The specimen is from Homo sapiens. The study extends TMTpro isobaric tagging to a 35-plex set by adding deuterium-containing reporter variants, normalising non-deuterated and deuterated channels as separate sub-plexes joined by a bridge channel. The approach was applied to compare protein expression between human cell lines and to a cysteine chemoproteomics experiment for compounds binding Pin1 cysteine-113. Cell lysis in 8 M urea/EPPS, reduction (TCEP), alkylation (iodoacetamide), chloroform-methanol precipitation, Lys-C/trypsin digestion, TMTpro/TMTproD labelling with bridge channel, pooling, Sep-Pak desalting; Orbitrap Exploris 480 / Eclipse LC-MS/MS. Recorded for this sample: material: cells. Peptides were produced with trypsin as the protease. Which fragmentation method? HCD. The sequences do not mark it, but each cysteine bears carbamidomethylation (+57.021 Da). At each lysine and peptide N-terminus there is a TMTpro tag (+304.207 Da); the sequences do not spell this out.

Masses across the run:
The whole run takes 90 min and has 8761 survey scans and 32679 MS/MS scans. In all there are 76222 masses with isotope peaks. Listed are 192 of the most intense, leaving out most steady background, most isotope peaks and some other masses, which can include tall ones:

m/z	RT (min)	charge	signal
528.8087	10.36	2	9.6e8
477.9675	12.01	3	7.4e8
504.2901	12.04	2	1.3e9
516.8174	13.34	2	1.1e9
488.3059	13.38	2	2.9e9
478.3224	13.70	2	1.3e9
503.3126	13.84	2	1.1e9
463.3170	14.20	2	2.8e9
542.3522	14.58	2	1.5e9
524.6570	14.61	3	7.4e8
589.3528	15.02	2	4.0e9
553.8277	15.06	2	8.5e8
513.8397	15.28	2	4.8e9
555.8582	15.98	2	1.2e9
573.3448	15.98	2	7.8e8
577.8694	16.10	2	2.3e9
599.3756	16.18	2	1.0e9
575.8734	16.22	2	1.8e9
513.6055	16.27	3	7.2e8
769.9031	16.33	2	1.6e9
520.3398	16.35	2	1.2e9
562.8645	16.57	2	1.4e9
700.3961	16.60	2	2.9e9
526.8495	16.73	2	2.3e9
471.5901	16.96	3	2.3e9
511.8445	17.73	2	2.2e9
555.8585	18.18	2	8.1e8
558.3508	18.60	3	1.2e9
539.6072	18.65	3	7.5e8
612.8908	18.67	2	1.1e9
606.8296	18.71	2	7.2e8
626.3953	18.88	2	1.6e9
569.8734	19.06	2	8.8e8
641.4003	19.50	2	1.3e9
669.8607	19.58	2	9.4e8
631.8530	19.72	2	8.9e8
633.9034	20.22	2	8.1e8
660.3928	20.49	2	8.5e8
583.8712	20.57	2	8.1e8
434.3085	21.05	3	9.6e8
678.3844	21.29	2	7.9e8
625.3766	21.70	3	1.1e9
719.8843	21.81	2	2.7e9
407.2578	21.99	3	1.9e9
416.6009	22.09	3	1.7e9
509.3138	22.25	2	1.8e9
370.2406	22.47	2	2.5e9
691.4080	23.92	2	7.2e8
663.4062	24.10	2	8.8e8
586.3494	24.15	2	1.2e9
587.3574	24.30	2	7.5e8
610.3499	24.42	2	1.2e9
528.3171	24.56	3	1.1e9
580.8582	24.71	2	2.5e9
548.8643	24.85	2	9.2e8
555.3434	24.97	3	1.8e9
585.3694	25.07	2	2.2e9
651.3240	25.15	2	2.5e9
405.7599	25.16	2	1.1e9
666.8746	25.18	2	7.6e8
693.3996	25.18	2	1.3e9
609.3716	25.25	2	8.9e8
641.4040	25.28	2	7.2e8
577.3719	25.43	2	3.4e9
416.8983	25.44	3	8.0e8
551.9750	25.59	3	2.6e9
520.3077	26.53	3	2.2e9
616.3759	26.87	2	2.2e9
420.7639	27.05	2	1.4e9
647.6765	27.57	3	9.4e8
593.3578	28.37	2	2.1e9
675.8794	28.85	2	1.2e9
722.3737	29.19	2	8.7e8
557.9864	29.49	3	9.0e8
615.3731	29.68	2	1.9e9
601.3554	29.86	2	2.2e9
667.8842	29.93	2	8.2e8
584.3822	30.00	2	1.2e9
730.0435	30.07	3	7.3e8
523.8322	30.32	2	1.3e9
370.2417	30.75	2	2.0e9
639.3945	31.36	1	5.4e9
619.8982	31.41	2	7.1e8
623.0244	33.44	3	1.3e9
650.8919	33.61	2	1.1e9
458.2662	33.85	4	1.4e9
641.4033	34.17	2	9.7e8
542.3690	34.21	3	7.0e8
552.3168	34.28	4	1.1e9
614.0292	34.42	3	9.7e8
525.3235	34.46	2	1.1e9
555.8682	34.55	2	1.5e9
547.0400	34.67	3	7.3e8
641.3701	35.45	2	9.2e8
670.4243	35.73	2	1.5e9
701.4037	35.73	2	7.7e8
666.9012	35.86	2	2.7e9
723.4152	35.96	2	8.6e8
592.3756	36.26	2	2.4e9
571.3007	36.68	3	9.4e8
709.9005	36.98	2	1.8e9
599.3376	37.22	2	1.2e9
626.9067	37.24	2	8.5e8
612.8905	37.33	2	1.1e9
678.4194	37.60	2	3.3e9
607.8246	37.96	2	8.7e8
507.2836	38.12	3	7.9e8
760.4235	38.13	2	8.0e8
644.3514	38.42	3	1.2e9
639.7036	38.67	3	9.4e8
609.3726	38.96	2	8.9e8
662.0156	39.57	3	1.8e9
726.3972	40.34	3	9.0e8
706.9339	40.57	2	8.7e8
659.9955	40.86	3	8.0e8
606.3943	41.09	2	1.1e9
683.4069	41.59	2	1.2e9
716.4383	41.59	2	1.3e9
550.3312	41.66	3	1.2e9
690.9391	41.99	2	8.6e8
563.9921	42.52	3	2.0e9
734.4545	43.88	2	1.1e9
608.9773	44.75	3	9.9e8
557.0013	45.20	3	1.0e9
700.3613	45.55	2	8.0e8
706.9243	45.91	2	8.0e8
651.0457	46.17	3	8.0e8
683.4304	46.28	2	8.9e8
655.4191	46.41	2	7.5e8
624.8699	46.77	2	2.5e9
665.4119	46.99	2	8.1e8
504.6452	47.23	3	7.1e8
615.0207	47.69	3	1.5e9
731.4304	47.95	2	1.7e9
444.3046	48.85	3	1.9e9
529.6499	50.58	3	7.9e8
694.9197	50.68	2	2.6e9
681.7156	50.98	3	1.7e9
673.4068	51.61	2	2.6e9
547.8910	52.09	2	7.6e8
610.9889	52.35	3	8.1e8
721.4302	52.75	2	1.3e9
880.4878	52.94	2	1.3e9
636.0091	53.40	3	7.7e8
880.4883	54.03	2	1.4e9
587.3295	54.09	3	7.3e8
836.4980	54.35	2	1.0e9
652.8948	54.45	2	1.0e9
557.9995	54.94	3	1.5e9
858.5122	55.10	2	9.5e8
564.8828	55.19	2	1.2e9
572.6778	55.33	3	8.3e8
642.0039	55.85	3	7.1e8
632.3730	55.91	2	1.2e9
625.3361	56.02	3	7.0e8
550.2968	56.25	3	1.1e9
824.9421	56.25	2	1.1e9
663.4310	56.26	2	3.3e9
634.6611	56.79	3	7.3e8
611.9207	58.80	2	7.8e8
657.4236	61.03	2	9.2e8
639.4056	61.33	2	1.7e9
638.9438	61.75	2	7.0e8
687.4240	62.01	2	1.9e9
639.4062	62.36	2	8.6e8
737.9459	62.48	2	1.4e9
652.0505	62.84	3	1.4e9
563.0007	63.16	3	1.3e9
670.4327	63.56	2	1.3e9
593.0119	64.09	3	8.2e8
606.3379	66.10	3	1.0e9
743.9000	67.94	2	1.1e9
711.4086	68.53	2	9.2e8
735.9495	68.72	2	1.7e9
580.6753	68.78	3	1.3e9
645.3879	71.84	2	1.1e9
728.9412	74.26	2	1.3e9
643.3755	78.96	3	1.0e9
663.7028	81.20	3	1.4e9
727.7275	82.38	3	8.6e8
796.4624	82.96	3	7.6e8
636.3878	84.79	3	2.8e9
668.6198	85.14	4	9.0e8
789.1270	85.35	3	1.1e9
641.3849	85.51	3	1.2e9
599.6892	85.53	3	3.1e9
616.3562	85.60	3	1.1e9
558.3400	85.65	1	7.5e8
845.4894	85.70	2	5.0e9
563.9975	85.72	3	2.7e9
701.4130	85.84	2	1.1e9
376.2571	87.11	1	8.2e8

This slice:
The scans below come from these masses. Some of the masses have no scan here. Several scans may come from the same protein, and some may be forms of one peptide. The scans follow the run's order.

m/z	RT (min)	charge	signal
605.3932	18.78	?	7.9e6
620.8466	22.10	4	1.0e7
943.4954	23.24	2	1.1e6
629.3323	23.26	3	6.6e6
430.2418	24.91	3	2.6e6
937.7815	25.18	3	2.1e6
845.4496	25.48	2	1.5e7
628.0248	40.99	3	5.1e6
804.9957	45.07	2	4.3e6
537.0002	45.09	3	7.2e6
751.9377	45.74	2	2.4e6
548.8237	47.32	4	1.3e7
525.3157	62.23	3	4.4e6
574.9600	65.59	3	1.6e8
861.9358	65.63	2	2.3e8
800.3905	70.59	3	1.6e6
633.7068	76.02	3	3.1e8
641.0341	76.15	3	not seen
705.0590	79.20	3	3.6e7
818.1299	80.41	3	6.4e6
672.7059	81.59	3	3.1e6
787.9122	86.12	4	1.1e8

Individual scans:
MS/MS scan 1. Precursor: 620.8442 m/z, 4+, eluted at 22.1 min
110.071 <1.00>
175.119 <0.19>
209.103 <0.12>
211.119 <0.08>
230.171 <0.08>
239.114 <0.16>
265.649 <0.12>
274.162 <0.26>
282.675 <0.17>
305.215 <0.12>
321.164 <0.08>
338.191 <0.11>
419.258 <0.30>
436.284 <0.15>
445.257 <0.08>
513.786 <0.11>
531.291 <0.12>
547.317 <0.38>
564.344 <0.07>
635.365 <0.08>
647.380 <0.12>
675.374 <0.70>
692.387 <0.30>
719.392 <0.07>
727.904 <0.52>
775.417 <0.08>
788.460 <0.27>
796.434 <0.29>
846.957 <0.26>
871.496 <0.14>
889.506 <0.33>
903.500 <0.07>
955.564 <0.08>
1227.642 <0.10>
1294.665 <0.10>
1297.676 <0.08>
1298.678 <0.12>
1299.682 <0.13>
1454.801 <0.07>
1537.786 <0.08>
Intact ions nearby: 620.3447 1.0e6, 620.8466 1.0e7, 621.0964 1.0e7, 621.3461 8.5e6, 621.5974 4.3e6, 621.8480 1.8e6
Top hit: NQQITHANNTVSNFKR [99%]
Source protein: Heat shock protein 105 kDa (HSPH1, Q92598)
Peak annotations: 110.071 is imm H, 175.119 is y(1), 209.103 is int HA, 211.119 is int TH-CO, 239.114 is int TH, 305.215 is tag ion, 419.258 is b(1), 513.786 is b(6)(2+), 531.291 is y(11)(3+), 547.317 is b(2), 635.365 is y(8)(2+), 647.380 is a(3), 675.374 is b(3), 692.387 is y(9)(2+), 719.392 is y(10)-NH3(2+), 727.904 is y(10)(2+), 788.460 is b(4), 796.434 is y(11)(2+), 846.957 is y(12)(2+), 871.496 is b(5)-H2O, 889.506 is b(5), 903.500 is y(13)(2+), 955.564 is y(5), 1454.801 is y(10)

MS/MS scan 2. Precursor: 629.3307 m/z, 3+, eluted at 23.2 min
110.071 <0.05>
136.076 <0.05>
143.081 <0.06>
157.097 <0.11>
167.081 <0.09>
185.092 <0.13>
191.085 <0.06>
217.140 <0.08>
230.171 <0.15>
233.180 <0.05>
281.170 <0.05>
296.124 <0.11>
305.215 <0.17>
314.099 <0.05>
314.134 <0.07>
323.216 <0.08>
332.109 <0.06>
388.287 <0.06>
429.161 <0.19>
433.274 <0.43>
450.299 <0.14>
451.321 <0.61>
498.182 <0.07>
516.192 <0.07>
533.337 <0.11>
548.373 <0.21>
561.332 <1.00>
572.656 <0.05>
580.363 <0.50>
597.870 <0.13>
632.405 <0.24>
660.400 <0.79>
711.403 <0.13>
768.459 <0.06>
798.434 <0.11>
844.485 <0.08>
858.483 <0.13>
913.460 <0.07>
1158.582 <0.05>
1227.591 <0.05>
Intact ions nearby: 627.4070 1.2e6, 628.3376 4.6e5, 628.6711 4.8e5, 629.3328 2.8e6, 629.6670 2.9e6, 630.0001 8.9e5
Top hit: QQVPSEDSMEK [99%]
Source protein: Kinesin-like protein KIF20A (KIF20A, O95235)
Peak annotations: 157.097 is int PS-CO, 167.081 is int PS-H2O, 185.092 is int PS, 296.124 is int PSE-H2O, 305.215 is tag ion, 314.099 is int SED-H2O, 314.134 is int PSE, 332.109 is int SED, 429.161 is int PSED, 433.274 is b(1), 451.321 is y(1), 516.192 is int PSEDS, 533.337 is a(2), 561.332 is b(2), 580.363 is y(2), 632.405 is a(3), 660.400 is b(3), 711.403 is y(3), 798.434 is y(4), 844.485 is b(5), 913.460 is y(5)

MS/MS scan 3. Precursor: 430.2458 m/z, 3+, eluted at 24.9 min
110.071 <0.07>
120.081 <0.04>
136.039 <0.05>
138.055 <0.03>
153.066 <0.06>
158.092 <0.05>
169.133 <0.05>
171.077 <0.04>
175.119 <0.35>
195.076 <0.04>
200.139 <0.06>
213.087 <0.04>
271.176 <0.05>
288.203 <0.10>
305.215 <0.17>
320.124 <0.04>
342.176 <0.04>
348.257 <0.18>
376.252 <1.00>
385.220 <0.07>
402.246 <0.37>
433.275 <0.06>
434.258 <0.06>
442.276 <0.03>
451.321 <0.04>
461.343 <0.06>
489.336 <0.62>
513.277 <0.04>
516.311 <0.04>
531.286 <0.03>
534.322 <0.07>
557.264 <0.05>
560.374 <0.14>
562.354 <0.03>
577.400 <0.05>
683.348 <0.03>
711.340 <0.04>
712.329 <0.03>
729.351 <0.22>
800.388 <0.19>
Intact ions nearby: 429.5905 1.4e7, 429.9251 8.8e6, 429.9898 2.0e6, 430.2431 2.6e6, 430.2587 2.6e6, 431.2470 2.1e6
Top hit: ALADT[-18.0106]ENLR [55%] or ALAD[-18.0106]TENLR [30%] or ALADTE[-18.0106]NLR [5%]
Source protein: GrpE protein homolog 1, mitochondrial (GRPEL1, Q9HAV7)
Peak annotations, assuming the first: 158.092 is y(1)-NH3, 175.119 is y(1), 195.076 is int T[-18.0106]E-H2O, 213.087 is int T[-18.0106]E, 271.176 is y(2)-NH3, 288.203 is y(2), 305.215 is tag ion, 348.257 is a(1), 376.252 is b(1), 385.220 is y(3)-NH3, 402.246 is y(3), 461.343 is a(2), 489.336 is b(2), 513.277 is y(4)-H2O, 531.286 is y(4), 560.374 is b(3), 711.340 is y(6)-H2O, 712.329 is y(6)-NH3, 729.351 is y(6), 800.388 is y(7)

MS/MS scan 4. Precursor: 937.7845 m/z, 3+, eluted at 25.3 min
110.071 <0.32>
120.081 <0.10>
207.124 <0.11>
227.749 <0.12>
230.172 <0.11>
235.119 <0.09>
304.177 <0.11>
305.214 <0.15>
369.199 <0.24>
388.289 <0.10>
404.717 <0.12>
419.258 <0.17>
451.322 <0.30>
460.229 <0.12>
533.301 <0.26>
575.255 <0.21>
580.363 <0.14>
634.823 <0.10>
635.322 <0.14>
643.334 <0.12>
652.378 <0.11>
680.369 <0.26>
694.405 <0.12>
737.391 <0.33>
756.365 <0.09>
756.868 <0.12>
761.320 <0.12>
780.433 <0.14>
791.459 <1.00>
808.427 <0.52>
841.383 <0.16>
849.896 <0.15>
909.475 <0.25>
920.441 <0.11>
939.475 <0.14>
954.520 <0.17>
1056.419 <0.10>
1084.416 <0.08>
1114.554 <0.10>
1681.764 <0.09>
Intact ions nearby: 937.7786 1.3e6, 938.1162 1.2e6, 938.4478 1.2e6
Top hit: NNFGAEPPHQN[+0.9840]GECYPNEK [90%]
Source protein: Heat shock protein 105 kDa (HSPH1, Q92598)
Peak annotations: 110.071 is imm H, 120.081 is imm F, 207.124 is int PH-CO, 235.119 is int PH, 305.214 is tag ion, 419.258 is b(1), 451.322 is y(1), 460.229 is int PPHQ, 533.301 is b(2), 575.255 is int PPHQN[+0.9840], 580.363 is y(2), 634.823 is b(9)(2+), 635.322 is b(9)(2+)+i, 652.378 is a(3), 680.369 is b(3), 694.405 is y(3), 737.391 is b(4), 756.365 is b(11)(2+), 756.868 is b(11)(2+)+i, 780.433 is a(5), 791.459 is y(4), 808.427 is b(5), 920.441 is b(6)-NH3, 954.520 is y(5), 1114.554 is y(6)

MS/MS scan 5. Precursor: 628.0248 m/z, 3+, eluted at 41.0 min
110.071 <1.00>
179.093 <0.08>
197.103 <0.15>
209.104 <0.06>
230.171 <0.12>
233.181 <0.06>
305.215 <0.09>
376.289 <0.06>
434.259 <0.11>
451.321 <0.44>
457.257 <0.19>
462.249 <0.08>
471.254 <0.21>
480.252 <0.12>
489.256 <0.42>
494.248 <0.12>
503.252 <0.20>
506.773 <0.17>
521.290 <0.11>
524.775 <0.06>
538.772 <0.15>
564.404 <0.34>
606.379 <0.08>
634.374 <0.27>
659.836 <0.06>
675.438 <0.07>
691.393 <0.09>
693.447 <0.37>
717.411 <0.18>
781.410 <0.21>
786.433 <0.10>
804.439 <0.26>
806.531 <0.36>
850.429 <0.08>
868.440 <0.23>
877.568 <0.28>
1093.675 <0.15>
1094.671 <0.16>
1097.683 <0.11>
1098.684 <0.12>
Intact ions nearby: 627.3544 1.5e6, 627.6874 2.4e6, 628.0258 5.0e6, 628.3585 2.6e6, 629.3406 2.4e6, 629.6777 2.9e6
Top hit: ESLM[+15.9949]SHAIELK [99%]
Source protein: Phospholipase A-2-activating protein (PLAA, Q9Y263)
Peak annotations: 110.071 is imm H, 209.104 is int HA, 305.215 is tag ion, 434.259 is b(1), 451.321 is y(1), 494.248 is b(6)-H2O(2+), 503.252 is b(6)(2+), 521.290 is b(2), 538.772 is b(7)(2+), 564.404 is y(2), 606.379 is a(3), 634.374 is b(3), 659.836 is b(9)(2+), 675.438 is y(3)-H2O, 693.447 is y(3), 717.411 is b(4)-CH4SO, 781.410 is b(4), 804.439 is b(5)-CH4SO, 806.531 is y(4), 850.429 is b(5)-H2O, 868.440 is b(5), 877.568 is y(5)

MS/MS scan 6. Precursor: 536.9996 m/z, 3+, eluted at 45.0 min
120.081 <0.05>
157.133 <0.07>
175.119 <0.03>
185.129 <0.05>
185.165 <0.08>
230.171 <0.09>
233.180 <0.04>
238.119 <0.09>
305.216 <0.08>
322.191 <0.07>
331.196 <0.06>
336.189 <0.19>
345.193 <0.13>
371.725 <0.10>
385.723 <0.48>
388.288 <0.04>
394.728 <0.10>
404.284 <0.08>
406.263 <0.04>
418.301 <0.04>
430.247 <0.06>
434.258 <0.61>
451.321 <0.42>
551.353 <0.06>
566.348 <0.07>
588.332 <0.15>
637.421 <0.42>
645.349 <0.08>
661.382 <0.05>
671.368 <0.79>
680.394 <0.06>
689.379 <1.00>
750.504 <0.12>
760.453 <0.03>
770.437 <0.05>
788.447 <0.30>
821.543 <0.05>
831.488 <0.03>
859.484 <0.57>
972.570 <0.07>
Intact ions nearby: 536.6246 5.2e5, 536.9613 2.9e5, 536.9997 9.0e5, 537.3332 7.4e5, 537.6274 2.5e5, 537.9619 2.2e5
Top hit: EPGTVALVSK [99%]
Source protein: GrpE protein homolog 1, mitochondrial (GRPEL1, Q9HAV7)
Peak annotations: 157.133 is int AL-CO, 185.129 is int AL, 305.216 is tag ion, 406.263 is a(1), 434.258 is b(1), 451.321 is y(1), 588.332 is b(3), 637.421 is y(3), 661.382 is a(4), 671.368 is b(4)-H2O, 689.379 is b(4), 750.504 is y(4), 760.453 is a(5), 770.437 is b(5)-H2O, 788.447 is b(5), 821.543 is y(5), 831.488 is a(6), 859.484 is b(6), 972.570 is b(7)

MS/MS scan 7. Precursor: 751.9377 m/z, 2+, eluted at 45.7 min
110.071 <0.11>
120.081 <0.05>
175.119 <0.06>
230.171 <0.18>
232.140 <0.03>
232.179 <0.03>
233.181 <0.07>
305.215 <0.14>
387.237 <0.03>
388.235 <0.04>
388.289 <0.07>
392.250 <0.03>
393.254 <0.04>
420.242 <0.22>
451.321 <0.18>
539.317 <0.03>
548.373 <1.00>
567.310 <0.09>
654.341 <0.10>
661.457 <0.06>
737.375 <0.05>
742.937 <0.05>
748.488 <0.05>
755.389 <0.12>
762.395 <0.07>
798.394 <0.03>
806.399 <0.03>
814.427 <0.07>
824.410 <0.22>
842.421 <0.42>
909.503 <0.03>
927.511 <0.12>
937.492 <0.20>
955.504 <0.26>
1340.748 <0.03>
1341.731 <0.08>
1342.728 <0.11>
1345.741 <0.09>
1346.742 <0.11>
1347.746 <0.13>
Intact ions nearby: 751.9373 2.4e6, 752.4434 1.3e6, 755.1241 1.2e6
Top hit: DFSTSIPK [99%]
Source protein: Interleukin-1 receptor-associated kinase-like 2 (IRAK2, O43187)
Peak annotations: 120.081 is imm F, 305.215 is tag ion, 392.250 is a(1), 420.242 is b(1), 451.321 is y(1), 539.317 is a(2), 548.373 is y(2), 567.310 is b(2), 654.341 is b(3), 661.457 is y(3), 737.375 is b(4)-H2O, 742.937 is p-H2O(2+), 748.488 is y(4), 755.389 is b(4), 814.427 is a(5), 824.410 is b(5)-H2O, 842.421 is b(5), 927.511 is a(6), 937.492 is b(6)-H2O, 955.504 is b(6)

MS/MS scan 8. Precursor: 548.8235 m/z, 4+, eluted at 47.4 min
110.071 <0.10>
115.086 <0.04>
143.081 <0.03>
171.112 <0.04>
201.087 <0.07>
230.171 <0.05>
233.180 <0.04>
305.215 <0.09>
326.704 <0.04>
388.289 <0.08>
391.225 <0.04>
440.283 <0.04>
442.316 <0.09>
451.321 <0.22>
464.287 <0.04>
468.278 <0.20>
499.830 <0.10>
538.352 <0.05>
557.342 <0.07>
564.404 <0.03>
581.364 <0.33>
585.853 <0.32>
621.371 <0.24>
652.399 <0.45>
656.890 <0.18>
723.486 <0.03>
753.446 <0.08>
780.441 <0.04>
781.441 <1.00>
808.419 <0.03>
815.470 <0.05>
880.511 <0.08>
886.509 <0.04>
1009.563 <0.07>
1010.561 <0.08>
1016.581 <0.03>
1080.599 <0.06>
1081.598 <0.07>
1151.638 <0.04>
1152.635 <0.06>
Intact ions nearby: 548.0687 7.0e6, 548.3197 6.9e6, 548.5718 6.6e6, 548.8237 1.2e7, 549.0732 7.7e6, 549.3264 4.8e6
Top hit: YLAEVAAGDDKK [99%]
Source protein: 14-3-3 protein zeta/delta (YWHAZ, P63104)
Peak annotations: 115.086 is int AA-CO, 143.081 is int AA, 171.112 is int VA, 201.087 is int AE, 305.215 is tag ion, 440.283 is a(1), 442.316 is y(2)(2+), 451.321 is y(1), 468.278 is b(1), 499.830 is y(3)(2+), 557.342 is y(4)(2+), 581.364 is b(2), 585.853 is y(5)(2+), 621.371 is y(6)(2+), 652.399 is b(3), 656.890 is y(7)(2+), 753.446 is a(4), 781.441 is b(4), 880.511 is b(5)

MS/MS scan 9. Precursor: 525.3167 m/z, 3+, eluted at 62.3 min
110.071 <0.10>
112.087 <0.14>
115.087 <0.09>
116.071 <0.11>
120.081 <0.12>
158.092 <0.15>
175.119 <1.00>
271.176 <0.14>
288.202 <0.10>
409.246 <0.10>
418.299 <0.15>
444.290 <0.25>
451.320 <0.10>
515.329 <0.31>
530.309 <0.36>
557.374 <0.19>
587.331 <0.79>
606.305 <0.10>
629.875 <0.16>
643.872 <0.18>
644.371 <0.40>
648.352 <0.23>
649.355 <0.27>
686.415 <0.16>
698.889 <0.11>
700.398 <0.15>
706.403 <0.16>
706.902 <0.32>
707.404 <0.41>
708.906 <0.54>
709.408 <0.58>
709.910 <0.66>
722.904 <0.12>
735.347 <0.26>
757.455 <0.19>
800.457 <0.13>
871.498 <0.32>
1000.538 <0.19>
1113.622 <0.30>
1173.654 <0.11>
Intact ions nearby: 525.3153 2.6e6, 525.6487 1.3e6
Top hit: RLENLENLLR [99%]
Source protein: Zinc finger protein 398 (ZNF398, Q8TD17) (or a close relative)
Peak annotations: 112.087 is imm R-NH3, 158.092 is y(1)-NH3, 175.119 is y(1), 271.176 is y(2)-NH3, 288.202 is y(2), 409.246 is b(4)(2+), 515.329 is y(4), 530.309 is b(6)(2+), 557.374 is b(2)-NH3, 587.331 is b(7)(2+), 643.872 is b(8)(2+), 644.371 is y(5), 686.415 is b(3)-NH3, 757.455 is y(6), 800.457 is b(4)-NH3, 871.498 is y(7), 1000.538 is y(8), 1113.622 is y(9), 1173.654 is b(7)

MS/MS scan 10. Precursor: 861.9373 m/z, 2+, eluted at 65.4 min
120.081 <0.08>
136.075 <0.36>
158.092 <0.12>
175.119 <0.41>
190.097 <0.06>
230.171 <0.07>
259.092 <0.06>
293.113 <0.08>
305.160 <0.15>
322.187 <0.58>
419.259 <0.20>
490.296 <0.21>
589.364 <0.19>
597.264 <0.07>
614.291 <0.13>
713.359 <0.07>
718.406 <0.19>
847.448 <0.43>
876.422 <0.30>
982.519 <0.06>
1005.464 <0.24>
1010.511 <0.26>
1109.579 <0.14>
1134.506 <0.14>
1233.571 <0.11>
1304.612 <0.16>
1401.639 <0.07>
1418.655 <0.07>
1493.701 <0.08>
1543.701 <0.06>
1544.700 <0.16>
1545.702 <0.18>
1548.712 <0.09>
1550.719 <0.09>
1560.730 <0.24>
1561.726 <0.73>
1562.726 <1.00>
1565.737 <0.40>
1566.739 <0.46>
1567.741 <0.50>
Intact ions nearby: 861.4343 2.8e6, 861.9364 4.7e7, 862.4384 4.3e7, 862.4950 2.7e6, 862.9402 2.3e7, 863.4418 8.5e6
Top hit: NAVEEYVYEFR [99%]
Source protein: Heat shock protein 105 kDa (HSPH1, Q92598)
Peak annotations: 120.081 is imm F, 136.075 is imm Y, 158.092 is y(1)-NH3, 175.119 is y(1), 259.092 is int EE, 293.113 is int EY, 305.160 is y(2)-NH3, 322.187 is y(2), 419.259 is b(1), 490.296 is b(2), 589.364 is b(3), 597.264 is y(4)-NH3, 614.291 is y(4), 713.359 is y(5), 718.406 is b(4), 847.448 is b(5), 876.422 is y(6), 982.519 is a(6), 1005.464 is y(7), 1010.511 is b(6), 1109.579 is b(7), 1134.506 is y(8), 1233.571 is y(9), 1304.612 is y(10)

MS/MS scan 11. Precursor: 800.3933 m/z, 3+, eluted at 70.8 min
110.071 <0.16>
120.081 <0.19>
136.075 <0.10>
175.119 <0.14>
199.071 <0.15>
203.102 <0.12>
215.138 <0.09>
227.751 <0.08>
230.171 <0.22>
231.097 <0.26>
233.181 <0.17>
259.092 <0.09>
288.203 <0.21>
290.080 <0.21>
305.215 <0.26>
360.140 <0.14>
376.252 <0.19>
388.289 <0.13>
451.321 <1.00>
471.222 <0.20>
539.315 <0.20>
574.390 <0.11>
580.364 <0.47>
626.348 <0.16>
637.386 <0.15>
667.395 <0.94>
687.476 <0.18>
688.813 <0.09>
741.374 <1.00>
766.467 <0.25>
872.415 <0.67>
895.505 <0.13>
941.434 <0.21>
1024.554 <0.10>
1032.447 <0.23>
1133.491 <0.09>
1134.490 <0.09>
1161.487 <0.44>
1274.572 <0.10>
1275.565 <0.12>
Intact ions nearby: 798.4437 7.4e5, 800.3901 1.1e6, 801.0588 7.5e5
Top hit: AYSDMCELTEEVSEK [99%]
Source protein: Regulator of microtubule dynamics protein 3 (RMDN3, Q96TC7)
Peak annotations: 136.075 is imm Y, 203.102 is int TE-CO, 215.138 is int LT, 231.097 is int TE, 259.092 is int EE, 290.080 is int CE, 305.215 is tag ion, 360.140 is int TEE, 376.252 is b(1), 451.321 is y(1), 539.315 is b(2), 580.364 is y(2), 626.348 is b(3), 667.395 is y(3), 741.374 is b(4), 766.467 is y(4), 872.415 is b(5), 895.505 is y(5), 1024.554 is y(6), 1032.447 is b(6), 1133.491 is a(7), 1134.490 is a(7)+i, 1161.487 is b(7), 1274.572 is b(8), 1275.565 is b(8)+i

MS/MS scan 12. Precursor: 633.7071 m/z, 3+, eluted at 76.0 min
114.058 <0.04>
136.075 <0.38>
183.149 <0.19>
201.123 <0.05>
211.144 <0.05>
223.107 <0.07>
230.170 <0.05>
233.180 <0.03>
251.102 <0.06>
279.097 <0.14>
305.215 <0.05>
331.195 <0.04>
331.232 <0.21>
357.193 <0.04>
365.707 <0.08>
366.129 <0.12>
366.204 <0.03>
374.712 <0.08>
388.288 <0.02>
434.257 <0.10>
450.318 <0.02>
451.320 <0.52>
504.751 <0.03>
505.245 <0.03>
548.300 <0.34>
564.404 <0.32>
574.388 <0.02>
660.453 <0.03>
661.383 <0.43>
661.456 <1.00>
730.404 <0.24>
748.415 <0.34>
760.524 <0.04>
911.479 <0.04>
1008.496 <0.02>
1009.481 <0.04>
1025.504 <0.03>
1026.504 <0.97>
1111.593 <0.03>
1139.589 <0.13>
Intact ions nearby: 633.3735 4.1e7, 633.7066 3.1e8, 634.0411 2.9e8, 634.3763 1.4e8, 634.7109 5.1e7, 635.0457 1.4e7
Top hit: ENLSYDLVPLK [99%]
Source protein: Heat shock protein 105 kDa (HSPH1, Q92598)
Peak annotations: 136.075 is imm Y, 183.149 is int PL-CO, 201.123 is int LS, 211.144 is int PL, 223.107 is int SY-CO, 251.102 is int SY, 279.097 is int YD, 305.215 is tag ion, 331.232 is y(3)(2+), 366.129 is int SYD, 434.257 is b(1), 451.320 is y(1), 548.300 is b(2), 564.404 is y(2), 661.383 is b(3), 661.456 is y(3), 730.404 is b(4)-H2O, 748.415 is b(4), 760.524 is y(4), 911.479 is b(5), 1008.496 is b(6)-H2O, 1009.481 is b(6)-NH3, 1026.504 is b(6), 1111.593 is a(7), 1139.589 is b(7)

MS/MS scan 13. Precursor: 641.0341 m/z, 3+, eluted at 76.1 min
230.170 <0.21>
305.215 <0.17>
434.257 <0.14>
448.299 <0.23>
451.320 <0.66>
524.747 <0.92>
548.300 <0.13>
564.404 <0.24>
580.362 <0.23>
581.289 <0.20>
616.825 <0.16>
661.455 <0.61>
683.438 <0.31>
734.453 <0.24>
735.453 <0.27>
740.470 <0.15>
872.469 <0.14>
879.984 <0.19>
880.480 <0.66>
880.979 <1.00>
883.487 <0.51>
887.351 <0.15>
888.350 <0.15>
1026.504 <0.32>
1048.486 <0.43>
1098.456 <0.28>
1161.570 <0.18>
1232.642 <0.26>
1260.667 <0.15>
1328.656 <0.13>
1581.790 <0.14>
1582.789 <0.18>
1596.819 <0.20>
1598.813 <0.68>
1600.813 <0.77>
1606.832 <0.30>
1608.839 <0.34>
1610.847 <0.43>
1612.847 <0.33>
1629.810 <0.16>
Relative to scan 12, this peptide measures about 21.98 Da heavier. Recurring here: that scan's b(1), b(2), y(1), y(2) and y(3). Shifted by that mass: scan 12's b(6) to 1048.486, b(7) to 1161.570.
Top hit: ENLSYDLVPLK, carrying a sodium ion in place of a proton (+21.982 Da) at an undetermined site [90%]
Source protein: Heat shock protein 105 kDa (HSPH1, Q92598)
Peak annotations: 305.215 is tag ion, 434.257 is b(1), 451.320 is y(1), 548.300 is b(2), 564.404 is y(2), 661.455 is y(3), 1048.486 is b(6), 1161.570 is b(7)

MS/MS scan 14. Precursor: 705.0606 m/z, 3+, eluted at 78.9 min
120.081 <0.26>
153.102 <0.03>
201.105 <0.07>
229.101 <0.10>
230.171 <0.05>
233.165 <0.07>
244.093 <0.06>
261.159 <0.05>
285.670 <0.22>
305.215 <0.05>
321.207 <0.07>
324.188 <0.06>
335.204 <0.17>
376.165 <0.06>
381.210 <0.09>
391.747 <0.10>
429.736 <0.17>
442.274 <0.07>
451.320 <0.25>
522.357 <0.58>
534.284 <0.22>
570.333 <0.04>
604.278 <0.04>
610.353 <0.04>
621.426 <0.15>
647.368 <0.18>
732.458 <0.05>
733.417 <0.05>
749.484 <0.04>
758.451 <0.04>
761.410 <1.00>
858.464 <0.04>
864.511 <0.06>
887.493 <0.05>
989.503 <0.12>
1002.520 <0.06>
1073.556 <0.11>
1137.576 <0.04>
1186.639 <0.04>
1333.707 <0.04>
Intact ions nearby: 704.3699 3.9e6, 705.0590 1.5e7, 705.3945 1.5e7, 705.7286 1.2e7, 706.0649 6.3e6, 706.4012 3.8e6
Top hit: NDLNPMFLDQVAK [99%]
Source protein: Phospholipase A-2-activating protein (PLAA, Q9Y263)
Peak annotations: 120.081 is imm F, 201.105 is int PM-CO, 229.101 is int PM, 233.165 is int FL-CO, 244.093 is int DQ, 261.159 is int FL, 305.215 is tag ion, 451.320 is y(1), 522.357 is y(2), 534.284 is b(2), 604.278 is int PMFLD, 621.426 is y(3), 647.368 is b(3), 732.458 is y(4)-NH3, 733.417 is a(4), 749.484 is y(4), 761.410 is b(4), 858.464 is b(5), 864.511 is y(5), 989.503 is b(6)
Likely also present: HQVLFIADEIQTGLAR [z=3] - 570.333 is b(2), 758.451 is y(7), 887.493 is y(8), 1002.520 is y(9), 1073.556 is y(10), 1186.639 is y(11), 1333.707 is y(12)

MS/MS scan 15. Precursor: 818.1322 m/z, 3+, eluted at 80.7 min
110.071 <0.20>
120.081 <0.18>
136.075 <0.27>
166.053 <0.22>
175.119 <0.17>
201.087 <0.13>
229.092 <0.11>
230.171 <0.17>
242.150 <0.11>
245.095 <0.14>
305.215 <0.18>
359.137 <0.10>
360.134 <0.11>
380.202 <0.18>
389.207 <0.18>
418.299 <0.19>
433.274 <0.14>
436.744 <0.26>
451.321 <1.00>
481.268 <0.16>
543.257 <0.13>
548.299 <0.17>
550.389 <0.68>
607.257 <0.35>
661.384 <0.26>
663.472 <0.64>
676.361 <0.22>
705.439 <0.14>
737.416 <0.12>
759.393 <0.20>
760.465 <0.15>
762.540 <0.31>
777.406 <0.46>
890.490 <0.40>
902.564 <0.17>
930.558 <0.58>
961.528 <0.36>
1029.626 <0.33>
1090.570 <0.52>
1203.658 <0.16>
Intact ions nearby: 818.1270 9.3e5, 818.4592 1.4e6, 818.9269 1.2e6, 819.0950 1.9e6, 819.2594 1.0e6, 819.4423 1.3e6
Top hit: QDQTLAELQNNMVLVK [99%]
Source protein: Kinesin-like protein KIF20A (KIF20A, O95235)
Peak annotations: 201.087 is int AE, 229.092 is int NN, 242.150 is int LQ, 305.215 is tag ion, 360.134 is int NNM, 433.274 is b(1), 451.321 is y(1), 548.299 is b(2), 550.389 is y(2), 663.472 is y(3), 676.361 is b(3), 759.393 is b(4)-H2O, 762.540 is y(4), 777.406 is b(4), 890.490 is b(5), 961.528 is b(6), 1090.570 is b(7), 1203.658 is b(8)

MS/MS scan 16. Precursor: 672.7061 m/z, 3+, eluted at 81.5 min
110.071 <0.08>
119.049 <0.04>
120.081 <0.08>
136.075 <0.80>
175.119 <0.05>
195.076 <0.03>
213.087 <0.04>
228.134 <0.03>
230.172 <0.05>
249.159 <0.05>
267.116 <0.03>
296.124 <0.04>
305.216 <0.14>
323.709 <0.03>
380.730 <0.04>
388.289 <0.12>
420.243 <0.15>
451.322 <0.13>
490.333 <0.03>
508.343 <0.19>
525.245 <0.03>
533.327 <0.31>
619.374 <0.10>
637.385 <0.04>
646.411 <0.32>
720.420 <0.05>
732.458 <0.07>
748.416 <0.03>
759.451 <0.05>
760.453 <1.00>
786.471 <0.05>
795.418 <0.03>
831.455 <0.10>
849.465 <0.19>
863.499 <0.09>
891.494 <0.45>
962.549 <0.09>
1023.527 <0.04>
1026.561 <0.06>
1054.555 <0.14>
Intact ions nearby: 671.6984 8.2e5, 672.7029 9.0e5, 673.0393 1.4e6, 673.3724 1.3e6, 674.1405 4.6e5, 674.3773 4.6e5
Top hit: DLLNMYIET[-18.0106]EGK [80%] or none of these [20%]
Source protein: Heat shock protein 105 kDa (HSPH1, Q92598), if the peptide is right
Peak annotations: 136.075 is imm Y, 195.076 is int ET[-18.0106]-H2O, 213.087 is int ET[-18.0106], 228.134 is int LN, 305.216 is tag ion, 420.243 is b(1), 451.322 is y(1), 490.333 is y(2)-H2O, 508.343 is y(2), 533.327 is b(2), 619.374 is y(3)-H2O, 637.385 is y(3), 646.411 is b(3), 720.420 is y(4), 732.458 is a(4), 760.453 is b(4), 831.455 is y(5)-H2O, 849.465 is y(5), 863.499 is a(5), 891.494 is b(5), 962.549 is y(6), 1026.561 is a(6), 1054.555 is b(6)

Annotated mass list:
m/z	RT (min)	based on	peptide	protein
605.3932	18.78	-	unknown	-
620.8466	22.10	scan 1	NQQITHANNTVSNFKR	HSPH1
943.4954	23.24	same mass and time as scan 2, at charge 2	QQVPSEDSMEK	KIF20A
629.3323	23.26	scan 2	QQVPSEDSMEK	KIF20A
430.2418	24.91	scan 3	ALADT[-18.0106]ENLR (site uncertain)	GRPEL1
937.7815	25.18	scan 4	NNFGAEPPHQN[+0.9840]GECYPNEK	HSPH1
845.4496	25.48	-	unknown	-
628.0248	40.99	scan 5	ESLM[+15.9949]SHAIELK	PLAA
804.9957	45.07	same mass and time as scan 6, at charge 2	EPGTVALVSK	GRPEL1
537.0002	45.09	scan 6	EPGTVALVSK	GRPEL1
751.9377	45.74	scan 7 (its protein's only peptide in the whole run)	DFSTSIPK	IRAK2 (rests on one peptide)
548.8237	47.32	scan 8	YLAEVAAGDDKK	YWHAZ
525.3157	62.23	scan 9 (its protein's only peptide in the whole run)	RLENLENLLR	ZNF398 (or a close relative) (rests on one peptide)
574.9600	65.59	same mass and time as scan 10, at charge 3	NAVEEYVYEFR	HSPH1
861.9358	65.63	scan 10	NAVEEYVYEFR	HSPH1
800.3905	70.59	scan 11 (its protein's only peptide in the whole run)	AYSDMCELTEEVSEK	RMDN3 (rests on one peptide)
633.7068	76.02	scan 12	ENLSYDLVPLK	HSPH1
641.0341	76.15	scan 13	ENLSYDLVPLK with a sodium ion in place of a proton (+21.982 Da); the site is not settled	HSPH1
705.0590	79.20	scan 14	NDLNPMFLDQVAK	PLAA
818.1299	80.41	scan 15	QDQTLAELQNNMVLVK	KIF20A
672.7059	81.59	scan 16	DLLNMYIET[-18.0106]EGK (uncertain)	HSPH1, if the peptide is right
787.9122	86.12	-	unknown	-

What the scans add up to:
- Scans 1, 4, 10, 12 and 13: 4 peptides of Heat shock protein 105 kDa (HSPH1, Q92598). These scans cover residues 54-69, 85-95, 636-646 and 832-850 of its 858 residues. Scan 16 may belong here too.
- Scans 2 and 15: 2 peptides of Kinesin-like protein KIF20A (KIF20A, O95235). These scans cover residues 54-64 and 785-800 of its 890 residues.
- Scans 3 and 6: 2 peptides of GrpE protein homolog 1, mitochondrial (GRPEL1, Q9HAV7). These scans cover residues 81-89 and 187-196 of its 217 residues.
- Scans 5 and 14: 2 peptides of Phospholipase A-2-activating protein (PLAA, Q9Y263). These scans cover residues 437-449 and 681-691 of its 795 residues.